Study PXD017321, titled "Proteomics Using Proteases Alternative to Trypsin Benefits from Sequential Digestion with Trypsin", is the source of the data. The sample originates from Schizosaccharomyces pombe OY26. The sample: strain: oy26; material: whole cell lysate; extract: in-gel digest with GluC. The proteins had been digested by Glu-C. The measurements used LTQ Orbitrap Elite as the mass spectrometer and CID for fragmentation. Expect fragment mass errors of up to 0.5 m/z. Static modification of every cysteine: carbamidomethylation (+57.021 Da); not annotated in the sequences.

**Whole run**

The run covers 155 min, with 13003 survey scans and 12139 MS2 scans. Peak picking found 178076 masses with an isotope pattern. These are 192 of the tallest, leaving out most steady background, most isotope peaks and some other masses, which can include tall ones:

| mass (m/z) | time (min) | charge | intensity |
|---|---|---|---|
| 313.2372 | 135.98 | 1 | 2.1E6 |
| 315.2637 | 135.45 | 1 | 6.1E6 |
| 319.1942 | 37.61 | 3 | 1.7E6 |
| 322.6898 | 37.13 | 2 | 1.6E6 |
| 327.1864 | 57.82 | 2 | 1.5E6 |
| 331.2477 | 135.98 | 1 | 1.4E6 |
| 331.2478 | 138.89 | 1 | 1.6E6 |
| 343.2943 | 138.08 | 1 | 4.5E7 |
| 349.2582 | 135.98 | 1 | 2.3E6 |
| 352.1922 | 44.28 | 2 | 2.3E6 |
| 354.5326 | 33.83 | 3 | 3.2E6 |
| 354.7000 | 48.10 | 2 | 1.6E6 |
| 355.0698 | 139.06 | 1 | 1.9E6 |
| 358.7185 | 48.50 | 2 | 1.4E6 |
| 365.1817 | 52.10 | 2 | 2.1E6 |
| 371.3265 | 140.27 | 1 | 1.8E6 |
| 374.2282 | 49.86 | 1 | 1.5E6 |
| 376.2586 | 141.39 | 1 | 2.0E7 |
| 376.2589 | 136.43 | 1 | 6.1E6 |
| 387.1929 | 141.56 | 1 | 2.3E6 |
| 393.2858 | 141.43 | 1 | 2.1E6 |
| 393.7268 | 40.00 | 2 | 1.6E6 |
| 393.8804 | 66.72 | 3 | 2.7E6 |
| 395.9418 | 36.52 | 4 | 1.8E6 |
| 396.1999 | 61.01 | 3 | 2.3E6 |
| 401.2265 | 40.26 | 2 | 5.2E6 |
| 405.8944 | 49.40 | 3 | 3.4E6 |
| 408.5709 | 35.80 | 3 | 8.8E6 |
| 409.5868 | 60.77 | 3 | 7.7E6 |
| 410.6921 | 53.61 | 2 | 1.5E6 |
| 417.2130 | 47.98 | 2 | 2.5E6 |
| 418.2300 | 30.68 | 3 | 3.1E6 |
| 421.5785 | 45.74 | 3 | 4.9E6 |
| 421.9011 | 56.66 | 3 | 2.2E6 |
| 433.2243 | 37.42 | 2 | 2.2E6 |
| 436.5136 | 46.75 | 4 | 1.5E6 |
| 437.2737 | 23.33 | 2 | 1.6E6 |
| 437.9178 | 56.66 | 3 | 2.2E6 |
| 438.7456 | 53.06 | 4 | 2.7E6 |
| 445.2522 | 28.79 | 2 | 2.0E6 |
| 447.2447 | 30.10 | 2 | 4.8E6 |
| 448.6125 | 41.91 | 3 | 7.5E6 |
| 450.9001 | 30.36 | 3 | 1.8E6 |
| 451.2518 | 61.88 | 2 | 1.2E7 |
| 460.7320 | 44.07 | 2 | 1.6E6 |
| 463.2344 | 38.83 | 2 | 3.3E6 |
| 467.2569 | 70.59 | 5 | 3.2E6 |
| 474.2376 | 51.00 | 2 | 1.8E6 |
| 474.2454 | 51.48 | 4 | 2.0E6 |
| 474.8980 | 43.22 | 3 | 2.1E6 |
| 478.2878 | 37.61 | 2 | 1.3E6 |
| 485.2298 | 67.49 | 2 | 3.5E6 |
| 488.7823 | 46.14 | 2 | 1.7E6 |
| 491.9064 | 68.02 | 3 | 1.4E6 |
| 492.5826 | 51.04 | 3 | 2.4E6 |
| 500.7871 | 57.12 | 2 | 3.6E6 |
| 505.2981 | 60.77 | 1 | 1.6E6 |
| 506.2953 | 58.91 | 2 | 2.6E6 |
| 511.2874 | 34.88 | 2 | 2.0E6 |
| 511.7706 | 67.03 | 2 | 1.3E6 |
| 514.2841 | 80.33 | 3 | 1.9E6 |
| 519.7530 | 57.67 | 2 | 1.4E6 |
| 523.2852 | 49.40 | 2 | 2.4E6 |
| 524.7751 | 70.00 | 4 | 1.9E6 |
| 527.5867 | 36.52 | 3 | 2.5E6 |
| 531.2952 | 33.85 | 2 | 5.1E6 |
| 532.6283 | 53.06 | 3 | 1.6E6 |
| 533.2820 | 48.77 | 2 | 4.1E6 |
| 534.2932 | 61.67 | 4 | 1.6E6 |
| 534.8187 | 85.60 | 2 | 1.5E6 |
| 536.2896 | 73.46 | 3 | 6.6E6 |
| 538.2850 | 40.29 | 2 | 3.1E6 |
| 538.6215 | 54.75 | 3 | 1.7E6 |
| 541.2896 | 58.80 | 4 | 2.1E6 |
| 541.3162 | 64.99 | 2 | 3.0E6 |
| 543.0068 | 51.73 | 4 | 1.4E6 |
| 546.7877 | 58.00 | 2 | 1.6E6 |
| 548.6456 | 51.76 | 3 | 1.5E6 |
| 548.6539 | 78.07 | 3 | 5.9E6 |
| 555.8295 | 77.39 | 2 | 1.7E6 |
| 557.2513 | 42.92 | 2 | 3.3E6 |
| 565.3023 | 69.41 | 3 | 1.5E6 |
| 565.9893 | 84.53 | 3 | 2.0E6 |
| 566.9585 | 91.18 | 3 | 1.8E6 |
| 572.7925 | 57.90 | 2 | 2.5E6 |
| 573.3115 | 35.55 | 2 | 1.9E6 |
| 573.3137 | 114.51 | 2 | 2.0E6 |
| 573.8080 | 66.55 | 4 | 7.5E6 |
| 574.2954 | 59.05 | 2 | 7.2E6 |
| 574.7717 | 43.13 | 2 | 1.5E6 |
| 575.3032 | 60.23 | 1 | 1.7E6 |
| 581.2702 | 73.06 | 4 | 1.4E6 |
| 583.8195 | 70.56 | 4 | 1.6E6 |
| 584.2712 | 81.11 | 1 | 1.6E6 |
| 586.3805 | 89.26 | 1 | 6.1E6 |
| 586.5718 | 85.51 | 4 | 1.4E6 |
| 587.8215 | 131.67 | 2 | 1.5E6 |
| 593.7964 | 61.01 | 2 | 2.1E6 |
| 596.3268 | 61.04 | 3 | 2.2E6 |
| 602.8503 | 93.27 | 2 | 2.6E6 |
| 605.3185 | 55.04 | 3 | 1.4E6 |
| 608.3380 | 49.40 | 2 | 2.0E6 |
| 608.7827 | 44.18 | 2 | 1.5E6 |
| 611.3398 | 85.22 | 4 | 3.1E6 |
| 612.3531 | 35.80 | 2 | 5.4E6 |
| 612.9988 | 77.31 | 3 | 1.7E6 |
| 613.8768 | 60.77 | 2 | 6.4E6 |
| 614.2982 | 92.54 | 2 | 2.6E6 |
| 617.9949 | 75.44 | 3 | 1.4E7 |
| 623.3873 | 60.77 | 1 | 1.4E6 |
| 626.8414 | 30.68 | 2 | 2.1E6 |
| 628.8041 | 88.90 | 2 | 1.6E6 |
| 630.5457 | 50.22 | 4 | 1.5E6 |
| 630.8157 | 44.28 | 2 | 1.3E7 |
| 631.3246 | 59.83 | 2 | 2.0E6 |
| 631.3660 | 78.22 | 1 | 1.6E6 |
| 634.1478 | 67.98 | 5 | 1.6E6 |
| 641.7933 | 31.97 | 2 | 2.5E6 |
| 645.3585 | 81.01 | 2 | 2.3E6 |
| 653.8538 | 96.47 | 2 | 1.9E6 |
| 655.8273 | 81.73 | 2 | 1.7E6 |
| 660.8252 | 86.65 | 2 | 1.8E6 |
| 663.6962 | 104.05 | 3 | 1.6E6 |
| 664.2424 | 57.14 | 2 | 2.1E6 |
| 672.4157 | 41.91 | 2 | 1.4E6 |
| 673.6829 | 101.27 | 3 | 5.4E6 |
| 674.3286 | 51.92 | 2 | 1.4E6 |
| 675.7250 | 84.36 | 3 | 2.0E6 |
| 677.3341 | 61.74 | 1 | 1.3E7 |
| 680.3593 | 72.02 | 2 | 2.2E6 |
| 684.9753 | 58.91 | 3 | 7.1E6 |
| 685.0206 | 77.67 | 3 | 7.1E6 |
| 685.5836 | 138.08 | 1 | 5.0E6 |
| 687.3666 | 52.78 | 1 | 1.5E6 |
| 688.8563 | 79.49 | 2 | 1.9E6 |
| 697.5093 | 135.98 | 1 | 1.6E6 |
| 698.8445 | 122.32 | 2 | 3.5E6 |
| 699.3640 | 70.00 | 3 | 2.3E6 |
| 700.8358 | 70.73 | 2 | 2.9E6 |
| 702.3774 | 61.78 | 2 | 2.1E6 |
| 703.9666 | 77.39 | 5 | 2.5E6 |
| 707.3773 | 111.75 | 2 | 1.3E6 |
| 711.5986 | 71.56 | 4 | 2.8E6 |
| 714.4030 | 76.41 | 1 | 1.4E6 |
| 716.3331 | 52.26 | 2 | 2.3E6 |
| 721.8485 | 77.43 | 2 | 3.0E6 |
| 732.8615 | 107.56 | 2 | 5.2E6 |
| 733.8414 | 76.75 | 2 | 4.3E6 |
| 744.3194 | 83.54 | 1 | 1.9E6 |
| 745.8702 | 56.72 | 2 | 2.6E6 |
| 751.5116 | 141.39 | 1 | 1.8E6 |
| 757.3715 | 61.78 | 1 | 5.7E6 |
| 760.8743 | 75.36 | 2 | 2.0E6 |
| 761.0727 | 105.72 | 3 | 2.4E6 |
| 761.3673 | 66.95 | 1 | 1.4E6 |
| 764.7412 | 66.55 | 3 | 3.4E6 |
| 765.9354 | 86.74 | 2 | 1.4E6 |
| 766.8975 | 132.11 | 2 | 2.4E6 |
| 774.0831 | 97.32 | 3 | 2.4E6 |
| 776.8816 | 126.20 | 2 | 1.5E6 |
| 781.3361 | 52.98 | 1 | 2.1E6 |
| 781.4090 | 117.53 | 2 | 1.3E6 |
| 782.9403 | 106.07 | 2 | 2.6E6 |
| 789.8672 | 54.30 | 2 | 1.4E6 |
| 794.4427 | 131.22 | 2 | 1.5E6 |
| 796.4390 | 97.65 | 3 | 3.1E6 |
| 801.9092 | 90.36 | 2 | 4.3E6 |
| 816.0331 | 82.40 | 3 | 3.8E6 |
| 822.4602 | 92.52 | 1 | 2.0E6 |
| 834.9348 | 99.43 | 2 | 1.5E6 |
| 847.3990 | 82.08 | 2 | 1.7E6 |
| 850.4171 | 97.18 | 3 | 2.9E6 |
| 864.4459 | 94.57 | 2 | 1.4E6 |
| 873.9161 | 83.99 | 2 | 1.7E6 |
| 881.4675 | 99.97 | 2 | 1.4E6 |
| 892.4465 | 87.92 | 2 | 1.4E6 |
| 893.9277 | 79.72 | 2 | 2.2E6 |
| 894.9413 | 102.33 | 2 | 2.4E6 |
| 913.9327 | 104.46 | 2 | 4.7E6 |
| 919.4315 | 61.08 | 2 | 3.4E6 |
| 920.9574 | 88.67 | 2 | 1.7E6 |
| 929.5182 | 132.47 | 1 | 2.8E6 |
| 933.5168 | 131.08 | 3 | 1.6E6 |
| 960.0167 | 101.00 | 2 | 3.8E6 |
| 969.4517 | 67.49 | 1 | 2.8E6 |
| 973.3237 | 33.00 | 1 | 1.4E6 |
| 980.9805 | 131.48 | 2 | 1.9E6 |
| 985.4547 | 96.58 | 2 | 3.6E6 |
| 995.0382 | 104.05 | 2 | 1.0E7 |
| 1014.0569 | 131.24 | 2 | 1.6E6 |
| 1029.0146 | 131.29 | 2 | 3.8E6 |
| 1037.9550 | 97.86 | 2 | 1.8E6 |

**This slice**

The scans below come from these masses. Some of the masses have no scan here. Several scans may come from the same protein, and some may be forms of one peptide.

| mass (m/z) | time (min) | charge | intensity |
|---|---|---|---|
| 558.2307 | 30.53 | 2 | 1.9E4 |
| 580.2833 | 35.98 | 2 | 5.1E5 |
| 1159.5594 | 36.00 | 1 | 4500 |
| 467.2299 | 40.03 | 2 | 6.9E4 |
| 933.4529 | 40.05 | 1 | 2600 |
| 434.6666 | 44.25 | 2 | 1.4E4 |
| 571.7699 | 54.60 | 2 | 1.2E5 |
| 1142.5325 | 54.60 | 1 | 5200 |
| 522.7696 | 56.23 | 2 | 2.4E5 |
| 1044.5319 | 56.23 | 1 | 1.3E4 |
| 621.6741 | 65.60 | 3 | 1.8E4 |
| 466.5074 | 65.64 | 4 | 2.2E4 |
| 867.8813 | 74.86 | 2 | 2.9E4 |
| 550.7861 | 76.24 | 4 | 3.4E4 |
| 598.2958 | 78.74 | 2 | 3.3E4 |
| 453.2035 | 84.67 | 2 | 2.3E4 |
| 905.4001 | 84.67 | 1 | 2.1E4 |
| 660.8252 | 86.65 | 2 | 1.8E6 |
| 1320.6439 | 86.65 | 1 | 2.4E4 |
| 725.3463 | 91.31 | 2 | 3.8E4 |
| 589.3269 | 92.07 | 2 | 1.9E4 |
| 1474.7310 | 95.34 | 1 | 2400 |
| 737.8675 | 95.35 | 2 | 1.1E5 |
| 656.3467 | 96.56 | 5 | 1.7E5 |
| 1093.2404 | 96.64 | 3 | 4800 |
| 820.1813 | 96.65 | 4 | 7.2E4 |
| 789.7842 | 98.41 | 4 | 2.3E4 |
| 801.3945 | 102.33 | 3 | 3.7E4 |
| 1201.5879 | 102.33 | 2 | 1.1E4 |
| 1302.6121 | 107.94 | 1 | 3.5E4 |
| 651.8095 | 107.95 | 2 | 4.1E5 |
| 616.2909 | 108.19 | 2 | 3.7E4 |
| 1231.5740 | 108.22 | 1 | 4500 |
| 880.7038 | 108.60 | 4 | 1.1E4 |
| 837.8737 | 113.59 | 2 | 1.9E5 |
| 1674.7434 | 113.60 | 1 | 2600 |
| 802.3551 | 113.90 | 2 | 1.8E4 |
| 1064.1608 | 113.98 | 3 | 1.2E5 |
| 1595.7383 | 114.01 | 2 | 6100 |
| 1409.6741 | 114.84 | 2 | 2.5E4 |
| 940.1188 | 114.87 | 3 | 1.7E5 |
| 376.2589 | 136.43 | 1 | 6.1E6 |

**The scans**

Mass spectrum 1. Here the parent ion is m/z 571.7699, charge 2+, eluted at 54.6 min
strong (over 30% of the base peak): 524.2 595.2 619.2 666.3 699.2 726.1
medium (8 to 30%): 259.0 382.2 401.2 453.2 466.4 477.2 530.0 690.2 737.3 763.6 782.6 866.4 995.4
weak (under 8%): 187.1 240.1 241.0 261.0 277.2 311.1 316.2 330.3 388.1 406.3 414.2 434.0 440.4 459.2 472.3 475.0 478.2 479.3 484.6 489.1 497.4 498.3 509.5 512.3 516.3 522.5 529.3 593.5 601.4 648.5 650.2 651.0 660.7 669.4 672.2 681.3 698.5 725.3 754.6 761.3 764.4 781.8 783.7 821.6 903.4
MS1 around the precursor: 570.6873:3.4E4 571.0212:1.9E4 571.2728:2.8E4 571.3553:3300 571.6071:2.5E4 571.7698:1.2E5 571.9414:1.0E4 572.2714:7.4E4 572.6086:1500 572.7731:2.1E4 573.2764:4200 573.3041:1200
Ions assigned: 277.2 (y2), 477.2 (y4), 619.2 (y6), 690.2 (y7), 761.3 (y8), 903.4 (y10), 240.1 (b2), 311.1 (b3), 382.2 (b4), 453.2 (b5), 524.2 (b6), 595.2 (b7), 666.3 (b8), 737.3 (b9), 866.4 (b10), 995.4 (b11), 259.0 (y2-H2O), 388.1 (y3-H2O), 672.2 (y7-H2O), 478.2 (y4 M+1)
Putative peptide: [-17.0265]-QKAAAAAAAEEE
Reliability: 99%

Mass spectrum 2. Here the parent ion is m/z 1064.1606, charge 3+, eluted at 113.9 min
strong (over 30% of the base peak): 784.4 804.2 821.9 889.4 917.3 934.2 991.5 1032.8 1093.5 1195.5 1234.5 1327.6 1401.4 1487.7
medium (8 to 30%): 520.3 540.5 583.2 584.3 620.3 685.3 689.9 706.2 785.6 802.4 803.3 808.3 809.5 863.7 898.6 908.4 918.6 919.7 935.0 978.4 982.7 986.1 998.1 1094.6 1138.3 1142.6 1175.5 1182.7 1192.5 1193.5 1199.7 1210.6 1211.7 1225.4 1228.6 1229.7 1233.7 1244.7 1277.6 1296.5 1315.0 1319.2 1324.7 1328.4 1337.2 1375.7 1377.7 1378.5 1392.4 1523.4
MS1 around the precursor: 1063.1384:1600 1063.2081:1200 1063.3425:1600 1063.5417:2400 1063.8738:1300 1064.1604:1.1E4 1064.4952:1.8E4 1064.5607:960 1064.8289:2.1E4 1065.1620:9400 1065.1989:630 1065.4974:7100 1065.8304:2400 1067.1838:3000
Ions assigned: 520.3 (y5), 706.2 (y6), 908.4 (y8), 1093.5 (y10), 1192.5 (y11), 1377.7 (y13), 802.4 (b9), 1228.6 (b13), 821.9 (b17²⁺), 1175.5 (y11-NH3), 685.3 (b8-H2O), 784.4 (b9-H2O), 1210.6 (b13-H2O), 898.6 (b19-H2O²⁺), 785.6 (b9-H2O M+1), 1094.6 (y10 M+1), 1229.7 (b13 M+1)
Putative peptide: VTDSAAGTVDPTILDNATAGQVGQTTWEGDAE
Reliability: 90%

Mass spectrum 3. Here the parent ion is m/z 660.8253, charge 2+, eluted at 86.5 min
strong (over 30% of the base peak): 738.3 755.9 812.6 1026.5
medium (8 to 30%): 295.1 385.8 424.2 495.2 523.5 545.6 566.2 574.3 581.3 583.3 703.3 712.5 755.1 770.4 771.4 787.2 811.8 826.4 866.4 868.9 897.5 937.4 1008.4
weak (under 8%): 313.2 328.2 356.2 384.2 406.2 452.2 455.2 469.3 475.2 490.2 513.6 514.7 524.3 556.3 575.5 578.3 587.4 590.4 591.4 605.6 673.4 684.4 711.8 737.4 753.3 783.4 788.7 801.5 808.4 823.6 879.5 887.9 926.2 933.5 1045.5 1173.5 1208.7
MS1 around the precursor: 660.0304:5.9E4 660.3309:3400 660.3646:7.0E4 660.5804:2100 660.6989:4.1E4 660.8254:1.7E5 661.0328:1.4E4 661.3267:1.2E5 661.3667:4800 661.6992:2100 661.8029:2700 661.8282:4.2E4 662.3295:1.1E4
Ions assigned: 295.1 (y2), 424.2 (y3), 495.2 (y4), 566.2 (y5), 738.3 (y7), 866.4 (y8), 937.4 (y9), 1008.4 (y10), 313.2 (b3), 384.2 (b4), 455.2 (b5), 583.3 (b6), 684.4 (b7), 826.4 (b9), 897.5 (b10), 1026.5 (b11), 1173.5 (b12), 406.2 (y3-H2O), 737.4 (b8-H2O), 808.4 (b9-H2O), 879.5 (b10-H2O), 356.2 (a4)
Putative peptide: AQLAAQTAAAEFE
Reliability: 99%

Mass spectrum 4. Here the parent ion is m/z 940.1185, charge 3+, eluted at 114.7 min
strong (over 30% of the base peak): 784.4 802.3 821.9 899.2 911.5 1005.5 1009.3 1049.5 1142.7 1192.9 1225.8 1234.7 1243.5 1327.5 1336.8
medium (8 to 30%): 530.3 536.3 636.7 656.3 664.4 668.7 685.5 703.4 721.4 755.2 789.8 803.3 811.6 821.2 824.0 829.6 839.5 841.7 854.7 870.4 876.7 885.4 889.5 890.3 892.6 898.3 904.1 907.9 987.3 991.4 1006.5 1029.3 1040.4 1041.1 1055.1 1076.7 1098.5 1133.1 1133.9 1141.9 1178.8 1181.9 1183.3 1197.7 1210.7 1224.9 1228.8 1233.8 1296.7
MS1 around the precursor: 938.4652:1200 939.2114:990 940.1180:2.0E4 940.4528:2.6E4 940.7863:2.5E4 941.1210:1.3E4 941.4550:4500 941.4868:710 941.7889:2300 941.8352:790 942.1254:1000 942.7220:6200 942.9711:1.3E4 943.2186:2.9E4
Compared with scan 2, the neutral mass is about 372.13 Da lighter. Recurring here: scan 2's b9. Moved by the same mass: that scan's y8 to 536.3 (y4 here), y10 to 721.4 (y6 here), y13 to 1005.5 (y9 here).
Ions assigned: 536.3 (y4), 664.4 (y5), 721.4 (y6), 1005.5 (y9), 1076.7 (y10), 703.4 (b8), 802.3 (b9), 1049.5 (b22²⁺), 1192.9 (b25²⁺), 1243.5 (b26²⁺), 784.4 (b9-H2O), 1210.7 (b13-H2O), 803.3 (b9 M+1), 1006.5 (y9 M+1)
Putative peptide: VTDSAAGTVDPTILDNATAGQVGQTTWE
Reliability: 90%

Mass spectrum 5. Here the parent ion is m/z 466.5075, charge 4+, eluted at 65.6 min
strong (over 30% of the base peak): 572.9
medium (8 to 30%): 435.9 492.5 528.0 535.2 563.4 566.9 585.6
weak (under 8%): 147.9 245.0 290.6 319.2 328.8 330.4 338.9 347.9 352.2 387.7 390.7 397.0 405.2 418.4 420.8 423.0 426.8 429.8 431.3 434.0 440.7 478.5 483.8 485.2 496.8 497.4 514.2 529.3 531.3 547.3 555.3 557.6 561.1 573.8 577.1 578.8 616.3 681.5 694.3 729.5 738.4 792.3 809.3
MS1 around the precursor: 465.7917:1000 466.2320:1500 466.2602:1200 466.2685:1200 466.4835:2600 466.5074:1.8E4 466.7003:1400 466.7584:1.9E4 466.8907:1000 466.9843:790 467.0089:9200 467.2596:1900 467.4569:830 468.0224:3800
Ions assigned: 147.9 (y1), 531.3 (y4), 694.3 (y5), 347.9 (y5²⁺), 809.3 (y6), 405.2 (y6²⁺), 497.4 (y8²⁺), 435.9 (b8²⁺), 492.5 (b9²⁺), 528.0 (b10²⁺), 585.6 (b11²⁺), 535.2 (b14³⁺), 572.9 (b15³⁺), 426.8 (b8-H2O²⁺), 566.9 (b15-H2O³⁺)
Putative peptide: LKGSIRQSLADYRNLE
Reliability: 99%

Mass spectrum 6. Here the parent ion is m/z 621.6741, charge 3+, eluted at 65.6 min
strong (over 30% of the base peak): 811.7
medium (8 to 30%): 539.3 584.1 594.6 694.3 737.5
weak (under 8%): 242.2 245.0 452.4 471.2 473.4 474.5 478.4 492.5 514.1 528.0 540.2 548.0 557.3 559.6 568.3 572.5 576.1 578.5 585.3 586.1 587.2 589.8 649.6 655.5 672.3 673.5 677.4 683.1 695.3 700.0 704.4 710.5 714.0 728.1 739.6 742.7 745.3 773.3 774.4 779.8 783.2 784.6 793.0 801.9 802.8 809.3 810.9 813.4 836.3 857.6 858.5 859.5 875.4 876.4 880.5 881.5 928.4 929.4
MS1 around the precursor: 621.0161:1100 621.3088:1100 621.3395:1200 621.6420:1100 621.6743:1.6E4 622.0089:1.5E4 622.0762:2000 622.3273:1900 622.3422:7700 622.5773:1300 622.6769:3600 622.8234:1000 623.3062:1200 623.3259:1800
Ions assigned: 694.3 (y5), 809.3 (y6), 880.5 (y7), 683.1 (y11²⁺), 739.6 (y12²⁺), 811.7 (y14²⁺), 875.4 (y15²⁺), 584.1 (y15³⁺), 858.5 (b15²⁺), 695.3 (y5 M+1), 881.5 (y7 M+1)
Putative peptide: LKGSIRQSLADYRNLE
Reliability: 99%

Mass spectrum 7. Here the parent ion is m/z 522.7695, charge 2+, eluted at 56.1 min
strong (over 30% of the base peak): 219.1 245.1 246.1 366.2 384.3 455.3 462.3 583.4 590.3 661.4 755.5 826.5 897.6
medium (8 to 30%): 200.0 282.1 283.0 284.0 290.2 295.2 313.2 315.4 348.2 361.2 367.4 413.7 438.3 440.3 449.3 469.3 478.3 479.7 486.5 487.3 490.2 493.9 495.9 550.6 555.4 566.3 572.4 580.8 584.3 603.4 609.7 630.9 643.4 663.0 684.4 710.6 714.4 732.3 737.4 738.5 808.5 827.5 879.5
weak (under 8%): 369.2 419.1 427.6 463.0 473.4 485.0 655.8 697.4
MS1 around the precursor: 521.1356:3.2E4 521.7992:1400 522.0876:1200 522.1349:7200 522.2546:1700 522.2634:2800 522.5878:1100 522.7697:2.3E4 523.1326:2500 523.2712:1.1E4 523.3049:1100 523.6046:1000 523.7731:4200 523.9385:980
Compared with scan 3, the neutral mass is about 276.11 Da lighter. Shared peaks include that scan's b3, b4, b5, b6, b7, b9 and b10. Shifted by that mass: that scan's y4 to 219.1 (y2 here), y5 to 290.2 (y3 here), y7 to 462.3 (y5 here), y8 to 590.3 (y6 here), y9 to 661.4 (y7 here).
Ions assigned: 219.1 (y2), 290.2 (y3), 361.2 (y4), 462.3 (y5), 590.3 (y6), 661.4 (y7), 732.3 (y8), 200.0 (b2), 313.2 (b3), 384.3 (b4), 455.3 (b5), 583.4 (b6), 684.4 (b7), 755.5 (b8), 826.5 (b9), 897.6 (b10), 643.4 (y7-H2O), 714.4 (y8-H2O), 295.2 (b3-H2O), 366.2 (b4-H2O), 438.3 (b5-NH3), 566.3 (b6-NH3), 737.4 (b8-H2O), 808.5 (b9-H2O), 879.5 (b10-H2O), 555.4 (a6), 367.4 (b4-H2O M+1), 584.3 (b6 M+1)
Putative peptide: AQLAAQTAAAE
Reliability: 99%

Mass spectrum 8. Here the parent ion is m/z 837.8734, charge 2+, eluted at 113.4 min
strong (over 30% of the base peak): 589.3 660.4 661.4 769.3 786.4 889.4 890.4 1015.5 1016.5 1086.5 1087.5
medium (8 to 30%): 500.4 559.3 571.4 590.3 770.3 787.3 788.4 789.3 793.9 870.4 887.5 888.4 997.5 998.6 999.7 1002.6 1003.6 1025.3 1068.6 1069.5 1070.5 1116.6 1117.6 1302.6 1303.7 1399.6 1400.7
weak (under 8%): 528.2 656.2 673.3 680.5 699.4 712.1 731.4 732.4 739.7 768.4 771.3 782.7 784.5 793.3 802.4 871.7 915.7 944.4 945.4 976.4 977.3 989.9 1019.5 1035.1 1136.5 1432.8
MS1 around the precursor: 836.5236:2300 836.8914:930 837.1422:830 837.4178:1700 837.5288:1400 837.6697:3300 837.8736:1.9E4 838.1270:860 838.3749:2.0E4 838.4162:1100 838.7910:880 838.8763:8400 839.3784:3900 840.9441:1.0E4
Ions assigned: 589.3 (y5), 660.4 (y6), 731.4 (y7), 788.4 (y8), 889.4 (y9), 1002.6 (y10), 1116.6 (y11), 1302.6 (y12), 559.3 (b5), 673.3 (b6), 786.4 (b7), 887.5 (b8), 944.4 (b9), 1015.5 (b10), 1086.5 (b11), 1399.6 (b14), 571.4 (y5-H2O), 656.2 (b6-NH3), 768.4 (b7-H2O), 769.3 (b7-NH3), 870.4 (b8-NH3), 997.5 (b10-H2O), 1068.6 (b11-H2O), 1069.5 (b11-NH3), 590.3 (y5 M+1), 661.4 (y6 M+1), 770.3 (b7-NH3 M+1), 789.3 (y8 M+1), 890.4 (y9 M+1), 1016.5 (b10 M+1), 1070.5 (b11-NH3 M+1), 1087.5 (b11 M+1), 1117.6 (y11 M+1), 1303.7 (y12 M+1), 1400.7 (b14 M+1)
Putative peptide: GDAEWNITGAAPSEWA
Reliability: 99%

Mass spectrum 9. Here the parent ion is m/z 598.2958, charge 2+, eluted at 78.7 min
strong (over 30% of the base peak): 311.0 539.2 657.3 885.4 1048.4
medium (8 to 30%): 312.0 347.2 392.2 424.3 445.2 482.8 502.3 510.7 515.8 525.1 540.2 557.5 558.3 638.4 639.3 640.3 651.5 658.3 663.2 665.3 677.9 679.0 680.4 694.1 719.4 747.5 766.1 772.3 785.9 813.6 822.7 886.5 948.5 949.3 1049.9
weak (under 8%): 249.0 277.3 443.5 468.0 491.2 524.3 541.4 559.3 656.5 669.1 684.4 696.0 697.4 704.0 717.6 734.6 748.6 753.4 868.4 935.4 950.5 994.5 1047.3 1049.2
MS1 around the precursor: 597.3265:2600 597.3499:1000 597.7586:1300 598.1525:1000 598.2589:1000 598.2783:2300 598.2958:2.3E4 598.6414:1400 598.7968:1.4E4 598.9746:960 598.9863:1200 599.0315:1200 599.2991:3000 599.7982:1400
Ions assigned: 311.0 (y2), 539.2 (y4), 638.4 (y5), 994.5 (y8), 445.2 (b4), 558.3 (b5), 657.3 (b6), 772.3 (b7), 885.4 (b8), 1048.4 (b9), 640.3 (b6-NH3), 868.4 (b8-NH3), 540.2 (y4 M+1), 559.3 (b5 M+1), 658.3 (b6 M+1), 886.5 (b8 M+1)
Putative peptide: SNKDLVDLYE
Reliability: 99%

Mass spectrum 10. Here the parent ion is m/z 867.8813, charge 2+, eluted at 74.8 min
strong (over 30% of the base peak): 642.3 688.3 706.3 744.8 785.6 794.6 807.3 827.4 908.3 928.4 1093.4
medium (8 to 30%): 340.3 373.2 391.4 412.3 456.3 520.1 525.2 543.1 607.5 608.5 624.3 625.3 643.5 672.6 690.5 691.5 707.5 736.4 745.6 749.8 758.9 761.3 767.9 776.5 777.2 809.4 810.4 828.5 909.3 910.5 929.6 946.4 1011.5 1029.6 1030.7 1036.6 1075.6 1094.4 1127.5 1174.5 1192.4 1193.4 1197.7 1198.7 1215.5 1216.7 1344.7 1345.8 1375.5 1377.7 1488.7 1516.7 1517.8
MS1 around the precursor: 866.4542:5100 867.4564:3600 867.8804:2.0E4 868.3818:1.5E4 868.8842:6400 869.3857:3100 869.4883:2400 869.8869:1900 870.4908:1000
Relative to scan 2, this peptide measures about 1455.71 Da lighter. Recurring here: that scan's y5, y6, y8, y10, y11 and y13.
Ions assigned: 520.1 (y5), 706.3 (y6), 807.3 (y7), 908.3 (y8), 1093.4 (y10), 1192.4 (y11), 1377.7 (y13), 543.1 (b6), 642.3 (b7), 827.4 (b9), 928.4 (b10), 1215.5 (b12), 1344.7 (b13), 1516.7 (b15), 1174.5 (y11-H2O), 525.2 (b6-H2O), 624.3 (b7-H2O), 625.3 (b7-NH3), 809.4 (b9-H2O), 810.4 (b9-NH3), 1011.5 (b11-H2O), 1488.7 (a15), 643.5 (b7 M+1), 828.5 (b9 M+1), 909.3 (y8 M+1), 929.6 (b10 M+1), 1094.4 (y10 M+1), 1193.4 (y11 M+1), 1216.7 (b12 M+1), 1345.8 (b13 M+1), 1517.8 (b15 M+1)
Putative peptide: NATAGQVGQTTWEGDAE
Reliability: 99%

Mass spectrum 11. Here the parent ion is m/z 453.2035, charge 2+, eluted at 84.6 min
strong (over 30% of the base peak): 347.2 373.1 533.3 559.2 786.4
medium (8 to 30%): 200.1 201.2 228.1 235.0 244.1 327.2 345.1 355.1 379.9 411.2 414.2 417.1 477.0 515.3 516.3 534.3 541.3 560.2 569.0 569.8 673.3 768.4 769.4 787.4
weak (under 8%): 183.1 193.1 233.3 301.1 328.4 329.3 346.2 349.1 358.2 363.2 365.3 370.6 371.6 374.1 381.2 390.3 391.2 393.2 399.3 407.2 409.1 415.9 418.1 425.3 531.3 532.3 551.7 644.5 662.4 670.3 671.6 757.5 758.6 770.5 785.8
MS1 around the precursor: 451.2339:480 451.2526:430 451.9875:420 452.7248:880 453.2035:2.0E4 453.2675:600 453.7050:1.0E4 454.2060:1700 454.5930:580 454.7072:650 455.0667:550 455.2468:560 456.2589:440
Compared with scan 8, this peptide measures about 769.34 Da lighter. Recurring here: that scan's b5, b6 and b7. Moved by the same mass: that scan's y10 to 233.3 (y2 here), y11 to 347.2 (y3 here), y12 to 533.3 (y4 here).
Ions assigned: 233.3 (y2), 347.2 (y3), 533.3 (y4), 662.4 (y5), 244.1 (b3), 373.1 (b4), 559.2 (b5), 673.3 (b6), 786.4 (b7), 329.3 (y3-H2O), 515.3 (y4-H2O), 355.1 (b4-H2O), 541.3 (b5-H2O), 768.4 (b7-H2O), 769.4 (b7-NH3), 345.1 (a4), 374.1 (b4 M+1), 534.3 (y4 M+1), 560.2 (b5 M+1), 770.5 (b7-NH3 M+1), 787.4 (b7 M+1)
Putative peptide: GDAEWNIT
Reliability: 99%

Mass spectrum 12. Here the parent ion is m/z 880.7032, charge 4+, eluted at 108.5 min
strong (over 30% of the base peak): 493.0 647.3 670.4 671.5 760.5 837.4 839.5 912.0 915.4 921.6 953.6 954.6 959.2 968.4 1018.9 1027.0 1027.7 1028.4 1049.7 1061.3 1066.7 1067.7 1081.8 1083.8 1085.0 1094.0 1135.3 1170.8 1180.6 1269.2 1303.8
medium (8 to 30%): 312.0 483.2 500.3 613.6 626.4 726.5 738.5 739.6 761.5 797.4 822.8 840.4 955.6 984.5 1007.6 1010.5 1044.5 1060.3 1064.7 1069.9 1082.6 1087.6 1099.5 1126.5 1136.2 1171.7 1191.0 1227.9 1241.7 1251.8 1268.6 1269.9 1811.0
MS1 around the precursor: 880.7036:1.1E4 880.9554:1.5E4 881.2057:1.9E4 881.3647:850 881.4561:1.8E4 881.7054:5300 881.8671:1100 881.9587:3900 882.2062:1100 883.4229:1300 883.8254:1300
Ions assigned: 647.3 (y6), 760.5 (y7), 984.5 (y9), 493.0 (y9²⁺), 1099.5 (y10), 1241.7 (y12), 912.0 (y17²⁺), 1135.3 (y21²⁺), 1227.9 (y23²⁺), 1064.7 (y30³⁺), 670.4 (b6), 953.6 (b9), 1066.7 (b10), 1180.6 (b11), 1251.8 (b12), 626.4 (b12²⁺), 1811.0 (b17), 1083.8 (b20²⁺), 1268.6 (b24²⁺), 312.0 (b3-H2O), 837.4 (b8-NH3), 1027.0 (y19²⁺ or b19²⁺), 1049.7 (b30³⁺ or b10-NH3), 1087.6 (b31³⁺ or y31-H2O³⁺), 1170.8 (y22²⁺ or y11), 671.5 (b6 M+1), 761.5 (y7 M+1), 954.6 (b9 M+1), 1067.7 (b10 M+1)
Putative peptide: [+42.0106]-AESIARPSVLNATDDDIKNLLAADSHIGSKNLE
Reliability: 99%

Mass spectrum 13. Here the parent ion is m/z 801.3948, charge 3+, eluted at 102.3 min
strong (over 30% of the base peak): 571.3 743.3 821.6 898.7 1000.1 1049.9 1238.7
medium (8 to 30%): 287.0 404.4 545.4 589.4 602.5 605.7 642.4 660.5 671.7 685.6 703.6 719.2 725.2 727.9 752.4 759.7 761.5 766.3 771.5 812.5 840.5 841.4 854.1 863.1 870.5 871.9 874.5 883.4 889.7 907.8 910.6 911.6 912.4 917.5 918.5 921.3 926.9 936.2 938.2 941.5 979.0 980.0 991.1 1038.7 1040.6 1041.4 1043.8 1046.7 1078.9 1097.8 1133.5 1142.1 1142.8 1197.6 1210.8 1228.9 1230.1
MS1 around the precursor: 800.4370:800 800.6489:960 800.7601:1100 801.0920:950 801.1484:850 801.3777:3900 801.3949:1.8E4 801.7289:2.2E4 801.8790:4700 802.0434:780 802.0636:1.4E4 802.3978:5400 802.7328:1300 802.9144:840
Relative to scan 4, the neutral mass is about 416.17 Da lighter. Recurring here: that scan's b22²⁺. Shifted by that mass: that scan's y9 to 589.4 (y6 here), y10 to 660.5 (y7 here).
Ions assigned: 404.4 (y4), 589.4 (y6), 660.5 (y7), 761.5 (y8), 545.4 (b6), 602.5 (b7), 917.5 (b10), 671.7 (b14²⁺), 821.6 (b17²⁺), 871.9 (b18²⁺), 907.8 (b19²⁺), 936.2 (b20²⁺), 1000.1 (b21²⁺), 1049.9 (b22²⁺), 1142.1 (b24²⁺), 571.3 (y6-H2O), 642.4 (y7-H2O), 898.7 (b19-H2O²⁺), 918.5 (b10 M+1)
Putative peptide: VTDSAAGTVDPTILDNATAGQVGQT
Reliability: 90%

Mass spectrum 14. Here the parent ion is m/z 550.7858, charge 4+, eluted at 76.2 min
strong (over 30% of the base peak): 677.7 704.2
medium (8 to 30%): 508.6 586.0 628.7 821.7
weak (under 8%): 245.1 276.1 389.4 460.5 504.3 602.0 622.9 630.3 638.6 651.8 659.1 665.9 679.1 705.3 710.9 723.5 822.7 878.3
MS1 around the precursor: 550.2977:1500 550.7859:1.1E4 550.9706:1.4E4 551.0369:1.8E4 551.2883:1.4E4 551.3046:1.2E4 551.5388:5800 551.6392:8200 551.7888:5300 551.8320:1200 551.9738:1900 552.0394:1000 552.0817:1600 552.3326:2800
Ions assigned: 821.7 (y14²⁺), 628.7 (y16³⁺), 677.7 (y17³⁺), 504.3 (b14³⁺), 586.0 (y15³⁺ or b16³⁺)
Putative peptide: AVFQIPVEGKKPNTVFHCE
Reliability: 95%

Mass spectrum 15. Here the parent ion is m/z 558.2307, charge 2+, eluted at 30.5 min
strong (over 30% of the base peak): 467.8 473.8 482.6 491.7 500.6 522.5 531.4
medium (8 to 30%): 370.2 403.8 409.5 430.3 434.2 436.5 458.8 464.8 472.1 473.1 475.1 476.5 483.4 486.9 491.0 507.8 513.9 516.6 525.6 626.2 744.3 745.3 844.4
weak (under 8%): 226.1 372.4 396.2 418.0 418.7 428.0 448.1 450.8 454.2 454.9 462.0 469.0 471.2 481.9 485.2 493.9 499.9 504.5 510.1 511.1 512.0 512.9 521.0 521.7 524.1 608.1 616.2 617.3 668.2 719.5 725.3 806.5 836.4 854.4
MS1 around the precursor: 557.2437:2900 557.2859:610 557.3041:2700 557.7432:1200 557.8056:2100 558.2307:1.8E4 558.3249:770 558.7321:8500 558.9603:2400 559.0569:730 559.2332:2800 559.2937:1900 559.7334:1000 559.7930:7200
Ions assigned: none made
Putative peptide: unassigned

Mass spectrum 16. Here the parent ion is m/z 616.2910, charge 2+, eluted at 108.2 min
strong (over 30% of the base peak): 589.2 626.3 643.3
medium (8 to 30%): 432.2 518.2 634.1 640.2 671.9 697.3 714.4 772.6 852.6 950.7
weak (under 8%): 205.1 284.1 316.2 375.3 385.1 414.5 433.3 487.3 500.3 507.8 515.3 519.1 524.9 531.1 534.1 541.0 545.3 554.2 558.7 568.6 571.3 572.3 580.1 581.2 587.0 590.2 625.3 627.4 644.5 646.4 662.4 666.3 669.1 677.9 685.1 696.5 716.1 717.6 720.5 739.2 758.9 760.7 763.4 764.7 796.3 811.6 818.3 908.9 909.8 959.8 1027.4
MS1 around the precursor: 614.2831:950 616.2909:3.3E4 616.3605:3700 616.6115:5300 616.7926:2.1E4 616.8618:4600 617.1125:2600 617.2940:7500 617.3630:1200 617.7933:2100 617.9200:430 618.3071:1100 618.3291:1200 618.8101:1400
Ions assigned: 518.2 (y4), 589.2 (y5), 818.3 (y8), 643.3 (b6), 714.4 (b7), 625.3 (b6-H2O), 626.3 (b6-NH3), 697.3 (b7-NH3), 519.1 (y4 M+1), 590.2 (y5 M+1), 627.4 (b6-NH3 M+1)
Putative peptide: WNITGAAPSEW
Reliability: 99%

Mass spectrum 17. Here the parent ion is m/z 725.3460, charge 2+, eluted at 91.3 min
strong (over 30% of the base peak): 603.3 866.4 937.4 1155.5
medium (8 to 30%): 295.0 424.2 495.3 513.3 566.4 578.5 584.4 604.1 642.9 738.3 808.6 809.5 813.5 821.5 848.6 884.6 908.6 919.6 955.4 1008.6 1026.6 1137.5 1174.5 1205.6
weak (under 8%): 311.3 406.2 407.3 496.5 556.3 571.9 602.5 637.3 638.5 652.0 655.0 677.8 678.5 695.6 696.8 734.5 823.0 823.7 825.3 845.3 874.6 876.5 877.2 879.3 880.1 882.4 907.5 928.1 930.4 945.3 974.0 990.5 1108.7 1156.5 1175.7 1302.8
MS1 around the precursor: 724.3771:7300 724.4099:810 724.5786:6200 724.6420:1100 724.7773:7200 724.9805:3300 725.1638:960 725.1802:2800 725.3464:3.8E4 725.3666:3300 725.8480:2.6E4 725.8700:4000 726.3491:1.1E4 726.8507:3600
Relative to scan 3, this peptide measures about 129.04 Da heavier. The peaks in common include that scan's y2, y7, y8 and y9. Moved by the same mass: scan 3's b4 to 513.3 (b5 here), b5 to 584.4 (b6 here), b7 to 813.5 (b8 here), b9 to 955.4 (b10 here), b10 to 1026.6 (b11 here).
Ions assigned: 295.0 (y2), 637.3 (y6), 738.3 (y7), 866.4 (y8), 937.4 (y9), 513.3 (b5), 584.4 (b6), 813.5 (b8), 884.6 (b9), 955.4 (b10), 1026.6 (b11), 1155.5 (b12), 406.2 (y3-H2O), 848.6 (y8-H2O), 990.5 (y10-H2O), 311.3 (b3-H2O), 1137.5 (b12-H2O), 556.3 (a6), 424.2 (y3 or b4-H2O), 495.3 (y4 or b5-H2O), 566.4 (y5 or b6-H2O), 1008.6 (y10 or b11-H2O), 1156.5 (b12 M+1)
Putative peptide: EAQLAAQTAAAEFE
Reliability: 99%

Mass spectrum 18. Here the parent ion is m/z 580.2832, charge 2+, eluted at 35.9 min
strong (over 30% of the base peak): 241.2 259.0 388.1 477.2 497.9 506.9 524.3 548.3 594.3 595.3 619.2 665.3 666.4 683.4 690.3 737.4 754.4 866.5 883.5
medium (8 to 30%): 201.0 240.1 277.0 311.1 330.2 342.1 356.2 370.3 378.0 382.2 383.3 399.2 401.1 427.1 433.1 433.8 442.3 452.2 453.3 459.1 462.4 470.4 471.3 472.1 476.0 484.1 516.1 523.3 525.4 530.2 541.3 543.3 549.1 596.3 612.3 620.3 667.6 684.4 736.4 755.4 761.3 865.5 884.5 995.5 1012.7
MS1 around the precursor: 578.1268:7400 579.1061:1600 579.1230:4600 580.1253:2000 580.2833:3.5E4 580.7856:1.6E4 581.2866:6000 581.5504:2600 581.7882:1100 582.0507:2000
Relative to scan 1, the neutral mass is about 17.03 Da heavier. Recurring here: scan 1's y2, y4, y6, y7 and y8. Shifted by that mass: scan 1's b4 to 399.2, b6 to 541.3, b7 to 612.3, b8 to 683.4, b9 to 754.4.
Ions assigned: 277.0 (y2), 477.2 (y4), 548.3 (y5), 619.2 (y6), 690.3 (y7), 761.3 (y8), 399.2 (b4), 541.3 (b6), 612.3 (b7), 683.4 (b8), 754.4 (b9), 883.5 (b10), 506.9 (b11²⁺), 530.2 (y5-H2O), 240.1 (b2-NH3), 382.2 (b4-NH3), 452.2 (b5-H2O), 453.3 (b5-NH3), 523.3 (b6-H2O), 524.3 (b6-NH3), 594.3 (b7-H2O), 595.3 (b7-NH3), 665.3 (b8-H2O), 736.4 (b9-H2O), 737.4 (b9-NH3), 865.5 (b10-H2O), 866.5 (b10-NH3), 995.5 (b11-NH3), 442.3 (a5 or b10²⁺), 525.4 (b6-NH3 M+1), 549.1 (y5 M+1), 596.3 (b7-NH3 M+1), 620.3 (y6 M+1), 684.4 (b8 M+1), 755.4 (b9 M+1), 884.5 (b10 M+1)
Putative peptide: QKAAAAAAAEEE
Reliability: 99%

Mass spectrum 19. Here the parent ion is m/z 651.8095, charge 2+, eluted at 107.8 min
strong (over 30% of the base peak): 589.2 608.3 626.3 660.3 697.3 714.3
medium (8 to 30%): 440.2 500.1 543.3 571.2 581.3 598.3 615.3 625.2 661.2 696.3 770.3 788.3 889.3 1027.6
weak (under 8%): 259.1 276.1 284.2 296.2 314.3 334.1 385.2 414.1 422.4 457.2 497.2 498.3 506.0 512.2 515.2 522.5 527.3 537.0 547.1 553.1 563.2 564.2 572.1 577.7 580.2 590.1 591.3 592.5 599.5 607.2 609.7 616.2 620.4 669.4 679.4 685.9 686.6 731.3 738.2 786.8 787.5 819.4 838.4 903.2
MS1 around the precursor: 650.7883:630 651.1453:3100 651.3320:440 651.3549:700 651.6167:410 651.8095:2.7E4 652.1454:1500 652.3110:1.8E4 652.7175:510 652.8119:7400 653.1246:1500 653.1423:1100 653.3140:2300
Relative to scan 16, the neutral mass is about 71.04 Da heavier. The peaks in common include scan 16's b7. Moved by the same mass: scan 16's y4 to 589.2 (y5 here), y5 to 660.3 (y6 here), y8 to 889.3 (y9 here).
Ions assigned: 276.1 (y2), 589.2 (y5), 660.3 (y6), 731.3 (y7), 788.3 (y8), 889.3 (y9), 414.1 (b3), 515.2 (b4), 714.3 (b7), 1027.6 (b10), 571.2 (y5-H2O), 770.3 (y8-H2O), 284.2 (b2-NH3), 497.2 (b4-H2O), 625.2 (b6-H2O), 626.3 (b6-NH3), 696.3 (b7-H2O), 697.3 (b7-NH3), 615.3 (a6), 572.1 (y5-H2O M+1), 590.1 (y5 M+1), 661.2 (y6 M+1)
Putative peptide: WNITGAAPSEWA
Reliability: 99%

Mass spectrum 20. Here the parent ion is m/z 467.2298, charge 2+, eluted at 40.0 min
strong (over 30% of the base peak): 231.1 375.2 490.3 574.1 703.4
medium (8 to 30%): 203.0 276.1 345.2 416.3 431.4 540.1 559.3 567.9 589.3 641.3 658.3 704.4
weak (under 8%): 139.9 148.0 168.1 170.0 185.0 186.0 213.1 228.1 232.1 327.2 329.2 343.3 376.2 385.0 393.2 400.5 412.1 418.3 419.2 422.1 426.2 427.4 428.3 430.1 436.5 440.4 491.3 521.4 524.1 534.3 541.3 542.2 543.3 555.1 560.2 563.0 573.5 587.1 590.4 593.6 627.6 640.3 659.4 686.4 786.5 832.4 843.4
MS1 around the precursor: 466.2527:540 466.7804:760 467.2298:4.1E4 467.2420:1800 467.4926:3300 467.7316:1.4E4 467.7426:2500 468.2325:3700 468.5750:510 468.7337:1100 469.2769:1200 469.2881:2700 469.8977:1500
Ions assigned: 276.1 (y2), 375.2 (y3), 490.3 (y4), 589.3 (y5), 703.4 (y6), 832.4 (y7), 231.1 (b2), 345.2 (b3), 559.3 (b5), 658.3 (b6), 786.5 (b7), 686.4 (y6-NH3), 213.1 (b2-H2O), 327.2 (b3-H2O), 426.2 (b4-H2O), 640.3 (b6-H2O), 641.3 (b6-NH3), 203.0 (a2), 416.3 (a4), 376.2 (y3 M+1), 491.3 (y4 M+1), 560.2 (b5 M+1), 590.4 (y5 M+1), 659.4 (b6 M+1), 704.4 (y6 M+1)
Putative peptide: TENVDVKE
Reliability: 99%

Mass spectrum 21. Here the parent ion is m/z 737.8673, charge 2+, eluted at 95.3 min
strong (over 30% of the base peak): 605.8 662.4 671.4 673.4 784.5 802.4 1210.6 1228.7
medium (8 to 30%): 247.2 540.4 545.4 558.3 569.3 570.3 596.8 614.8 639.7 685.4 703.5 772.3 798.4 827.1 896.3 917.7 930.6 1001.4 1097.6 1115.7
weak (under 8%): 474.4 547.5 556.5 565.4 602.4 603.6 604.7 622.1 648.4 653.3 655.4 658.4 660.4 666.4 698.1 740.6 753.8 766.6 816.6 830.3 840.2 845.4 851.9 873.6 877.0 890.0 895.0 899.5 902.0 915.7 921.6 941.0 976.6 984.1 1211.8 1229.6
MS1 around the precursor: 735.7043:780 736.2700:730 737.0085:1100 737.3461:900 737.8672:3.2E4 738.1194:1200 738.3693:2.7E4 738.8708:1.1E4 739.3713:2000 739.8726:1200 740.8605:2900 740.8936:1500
Against scan 13, the neutral mass is about 927.44 Da lighter. Recurring here: that scan's b6, b7 and b10.
Ions assigned: 247.2 (y2), 558.3 (y5), 673.4 (y6), 772.3 (y7), 873.6 (y8), 930.6 (y9), 1001.4 (y10), 474.4 (b5), 545.4 (b6), 602.4 (b7), 703.5 (b8), 802.4 (b9), 917.7 (b10), 1115.7 (b12), 1228.7 (b13), 540.4 (y5-H2O), 655.4 (y6-H2O), 685.4 (b8-H2O), 784.5 (b9-H2O), 899.5 (b10-H2O), 1097.6 (b12-H2O), 1210.6 (b13-H2O), 1211.8 (b13-H2O M+1), 1229.6 (b13 M+1)
Putative peptide: VTDSAAGTVDPTILD
Reliability: 99%

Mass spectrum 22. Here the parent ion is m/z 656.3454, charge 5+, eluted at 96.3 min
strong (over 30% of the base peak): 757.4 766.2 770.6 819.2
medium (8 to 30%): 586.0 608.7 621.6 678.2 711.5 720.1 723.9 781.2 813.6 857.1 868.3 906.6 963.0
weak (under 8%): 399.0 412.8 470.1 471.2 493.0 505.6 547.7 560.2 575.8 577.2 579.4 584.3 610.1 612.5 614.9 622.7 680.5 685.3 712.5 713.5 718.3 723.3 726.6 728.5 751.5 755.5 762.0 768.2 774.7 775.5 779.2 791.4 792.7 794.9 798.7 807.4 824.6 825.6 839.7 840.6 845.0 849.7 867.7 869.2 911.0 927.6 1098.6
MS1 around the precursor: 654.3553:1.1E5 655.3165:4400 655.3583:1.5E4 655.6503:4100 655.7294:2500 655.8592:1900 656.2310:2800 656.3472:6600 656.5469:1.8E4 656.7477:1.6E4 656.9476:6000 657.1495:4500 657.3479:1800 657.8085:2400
Compared with scan 12, the neutral mass is about 242.09 Da lighter. Moved by the same mass, divided by the ion's charge: scan 12's b9 to 711.5 (b7 here), b10 to 824.6 (b8 here), y17²⁺ to 791.4 (y15²⁺ here).
Ions assigned: 586.0 (y11²⁺), 621.6 (y12²⁺), 678.2 (y13²⁺), 791.4 (y15²⁺), 608.7 (y17³⁺), 757.4 (y21³⁺), 781.2 (y22³⁺), 819.2 (y23³⁺), 612.5 (b6), 711.5 (b7), 824.6 (b8), 712.5 (b7 M+1), 825.6 (b8 M+1)
Putative peptide: SIARPSVLNATDDDIKNLLAADSHIGSKNLE
Reliability: 99%

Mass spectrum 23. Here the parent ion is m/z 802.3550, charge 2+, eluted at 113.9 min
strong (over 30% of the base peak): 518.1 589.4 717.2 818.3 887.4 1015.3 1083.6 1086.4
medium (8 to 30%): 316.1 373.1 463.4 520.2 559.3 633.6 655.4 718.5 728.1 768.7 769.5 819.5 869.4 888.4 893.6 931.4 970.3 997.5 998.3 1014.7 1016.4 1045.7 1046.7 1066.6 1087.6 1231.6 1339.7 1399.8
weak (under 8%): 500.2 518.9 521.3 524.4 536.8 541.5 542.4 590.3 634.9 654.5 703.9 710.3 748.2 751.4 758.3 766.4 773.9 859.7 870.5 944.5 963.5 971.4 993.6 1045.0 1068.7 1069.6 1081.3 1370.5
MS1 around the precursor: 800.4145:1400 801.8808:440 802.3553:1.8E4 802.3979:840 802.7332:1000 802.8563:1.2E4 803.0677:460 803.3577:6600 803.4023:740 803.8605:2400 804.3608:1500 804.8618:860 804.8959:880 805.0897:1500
Against scan 8, this peptide measures about 71.04 Da lighter. The peaks in common include scan 8's b5, b8, b9, b10, b11 and b14. Moved by the same mass: that scan's y5 to 518.1 (y4 here), y6 to 589.4 (y5 here), y8 to 717.2 (y7 here), y9 to 818.3 (y8 here), y10 to 931.4 (y9 here).
Ions assigned: 518.1 (y4), 589.4 (y5), 717.2 (y7), 818.3 (y8), 931.4 (y9), 1045.7 (y10), 1231.6 (y11), 373.1 (b4), 559.3 (b5), 887.4 (b8), 944.5 (b9), 1015.3 (b10), 1086.4 (b11), 1399.8 (b14), 316.1 (y2-H2O), 500.2 (y4-H2O), 655.4 (b6-H2O), 869.4 (b8-H2O), 997.5 (b10-H2O), 998.3 (b10-NH3), 758.3 (a7), 590.3 (y5 M+1), 819.5 (y8 M+1), 888.4 (b8 M+1), 1016.4 (b10 M+1), 1046.7 (y10 M+1)
Putative peptide: GDAEWNITGAAPSEW
Reliability: 99%

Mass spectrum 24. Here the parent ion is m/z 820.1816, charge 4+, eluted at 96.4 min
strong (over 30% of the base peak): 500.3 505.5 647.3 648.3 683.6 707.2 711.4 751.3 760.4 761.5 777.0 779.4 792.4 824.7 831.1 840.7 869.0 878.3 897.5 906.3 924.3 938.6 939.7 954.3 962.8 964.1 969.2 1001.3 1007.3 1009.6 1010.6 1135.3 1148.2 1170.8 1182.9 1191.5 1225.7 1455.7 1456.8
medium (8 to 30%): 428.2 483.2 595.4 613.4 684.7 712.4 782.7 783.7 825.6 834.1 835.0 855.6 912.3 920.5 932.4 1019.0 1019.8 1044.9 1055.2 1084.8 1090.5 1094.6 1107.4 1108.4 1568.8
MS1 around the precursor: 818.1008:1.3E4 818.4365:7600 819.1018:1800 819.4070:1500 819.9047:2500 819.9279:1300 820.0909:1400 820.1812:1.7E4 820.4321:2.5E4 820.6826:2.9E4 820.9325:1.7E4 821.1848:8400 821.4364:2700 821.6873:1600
Compared with scan 12, this peptide measures about 242.09 Da lighter. The peaks in common include that scan's y6, y7, y17²⁺ and y21²⁺. Shifted by that mass, divided by the ion's charge: that scan's b6 to 428.2 (b4 here), b9 to 711.4 (b7 here), b11 to 938.6 (b9 here), b12 to 1009.6 (b10 here), b12²⁺ to 505.5 (b10²⁺ here).
Ions assigned: 647.3 (y6), 760.4 (y7), 897.5 (y8), 855.6 (y16²⁺), 912.3 (y17²⁺), 1084.8 (y20²⁺), 1135.3 (y21²⁺), 1170.8 (y22²⁺), 428.2 (b4), 711.4 (b7), 938.6 (b9), 1009.6 (b10), 505.5 (b10²⁺), 1225.7 (b12), 613.4 (b12²⁺), 1455.7 (b14), 1568.8 (b15), 906.3 (b17²⁺), 962.8 (b18²⁺), 1019.0 (b19²⁺), 1090.5 (b21²⁺), 1191.5 (b23²⁺), 782.7 (y15-H2O²⁺), 595.4 (b6-NH3), 648.3 (y6 M+1), 712.4 (b7 M+1), 761.5 (y7 M+1), 1456.8 (b14 M+1)
Putative peptide: SIARPSVLNATDDDIKNLLAADSHIGSKNLE
Reliability: 99%

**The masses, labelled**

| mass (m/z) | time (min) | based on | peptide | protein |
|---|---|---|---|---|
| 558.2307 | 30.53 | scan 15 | unknown | - |
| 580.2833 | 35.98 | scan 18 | QKAAAAAAAEEE | rps002 |
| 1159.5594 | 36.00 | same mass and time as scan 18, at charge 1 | QKAAAAAAAEEE | rps002 |
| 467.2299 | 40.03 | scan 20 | TENVDVKE | mge1 |
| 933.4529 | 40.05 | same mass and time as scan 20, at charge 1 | TENVDVKE | mge1 |
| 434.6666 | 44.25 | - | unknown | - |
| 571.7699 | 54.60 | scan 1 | [-17.0265]-QKAAAAAAAEEE | rps002 |
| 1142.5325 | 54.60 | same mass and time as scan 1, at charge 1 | [-17.0265]-QKAAAAAAAEEE | rps002 |
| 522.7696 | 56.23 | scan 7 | AQLAAQTAAAE | rps002 |
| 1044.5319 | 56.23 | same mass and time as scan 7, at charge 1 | AQLAAQTAAAE | rps002 |
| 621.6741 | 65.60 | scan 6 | LKGSIRQSLADYRNLE | mge1 |
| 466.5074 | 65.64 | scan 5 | LKGSIRQSLADYRNLE | mge1 |
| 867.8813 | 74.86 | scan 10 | NATAGQVGQTTWEGDAE | rps002 |
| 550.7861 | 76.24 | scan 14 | AVFQIPVEGKKPNTVFHCE | mge1 |
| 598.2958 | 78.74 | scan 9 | SNKDLVDLYE | mge1 |
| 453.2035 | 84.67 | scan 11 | GDAEWNIT | rps002 |
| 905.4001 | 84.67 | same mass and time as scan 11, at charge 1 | GDAEWNIT | rps002 |
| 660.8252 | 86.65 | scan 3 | AQLAAQTAAAEFE | rps002 |
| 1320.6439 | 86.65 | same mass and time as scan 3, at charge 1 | AQLAAQTAAAEFE | rps002 |
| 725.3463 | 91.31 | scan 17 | EAQLAAQTAAAEFE | rps002 |
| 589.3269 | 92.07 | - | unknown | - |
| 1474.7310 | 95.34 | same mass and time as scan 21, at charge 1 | VTDSAAGTVDPTILD | rps002 |
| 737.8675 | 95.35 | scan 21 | VTDSAAGTVDPTILD | rps002 |
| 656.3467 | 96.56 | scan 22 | SIARPSVLNATDDDIKNLLAADSHIGSKNLE | rps002 |
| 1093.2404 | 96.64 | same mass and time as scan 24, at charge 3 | SIARPSVLNATDDDIKNLLAADSHIGSKNLE | rps002 |
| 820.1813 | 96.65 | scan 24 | SIARPSVLNATDDDIKNLLAADSHIGSKNLE | rps002 |
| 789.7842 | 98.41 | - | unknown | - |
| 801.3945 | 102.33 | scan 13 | VTDSAAGTVDPTILDNATAGQVGQT | rps002 |
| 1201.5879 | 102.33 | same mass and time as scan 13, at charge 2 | VTDSAAGTVDPTILDNATAGQVGQT | rps002 |
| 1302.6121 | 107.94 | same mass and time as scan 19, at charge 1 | WNITGAAPSEWA | rps002 |
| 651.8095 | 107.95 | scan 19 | WNITGAAPSEWA | rps002 |
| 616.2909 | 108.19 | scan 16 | WNITGAAPSEW | rps002 |
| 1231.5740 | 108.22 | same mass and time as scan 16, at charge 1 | WNITGAAPSEW | rps002 |
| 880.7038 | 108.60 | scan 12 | [+42.0106]-AESIARPSVLNATDDDIKNLLAADSHIGSKNLE | rps002 |
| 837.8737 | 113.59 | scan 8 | GDAEWNITGAAPSEWA | rps002 |
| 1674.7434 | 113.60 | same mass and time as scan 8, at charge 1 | GDAEWNITGAAPSEWA | rps002 |
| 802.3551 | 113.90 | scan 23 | GDAEWNITGAAPSEW | rps002 |
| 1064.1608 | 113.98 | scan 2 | VTDSAAGTVDPTILDNATAGQVGQTTWEGDAE | rps002 |
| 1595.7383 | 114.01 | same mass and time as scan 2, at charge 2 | VTDSAAGTVDPTILDNATAGQVGQTTWEGDAE | rps002 |
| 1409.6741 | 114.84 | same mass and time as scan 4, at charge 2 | VTDSAAGTVDPTILDNATAGQVGQTTWE | rps002 |
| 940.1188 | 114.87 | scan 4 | VTDSAAGTVDPTILDNATAGQVGQTTWE | rps002 |
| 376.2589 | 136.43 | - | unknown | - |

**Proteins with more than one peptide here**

- Scans 1, 2, 3, 4, 7, 8, 10, 11, 12, 13, 16, 17, 18, 19, 21, 22, 23 and 24: 16 peptides of Small ribosomal subunit protein uS2B (rps002, Q9P546). These scans cover residues 2-34 and 219-287 of its 287 residues.
- Scans 5, 6, 9, 14 and 20: 4 peptides of GrpE protein homolog, mitochondrial (mge1, O43047). These scans cover residues 48-55, 77-92, 138-147 and 182-200 of its 223 residues.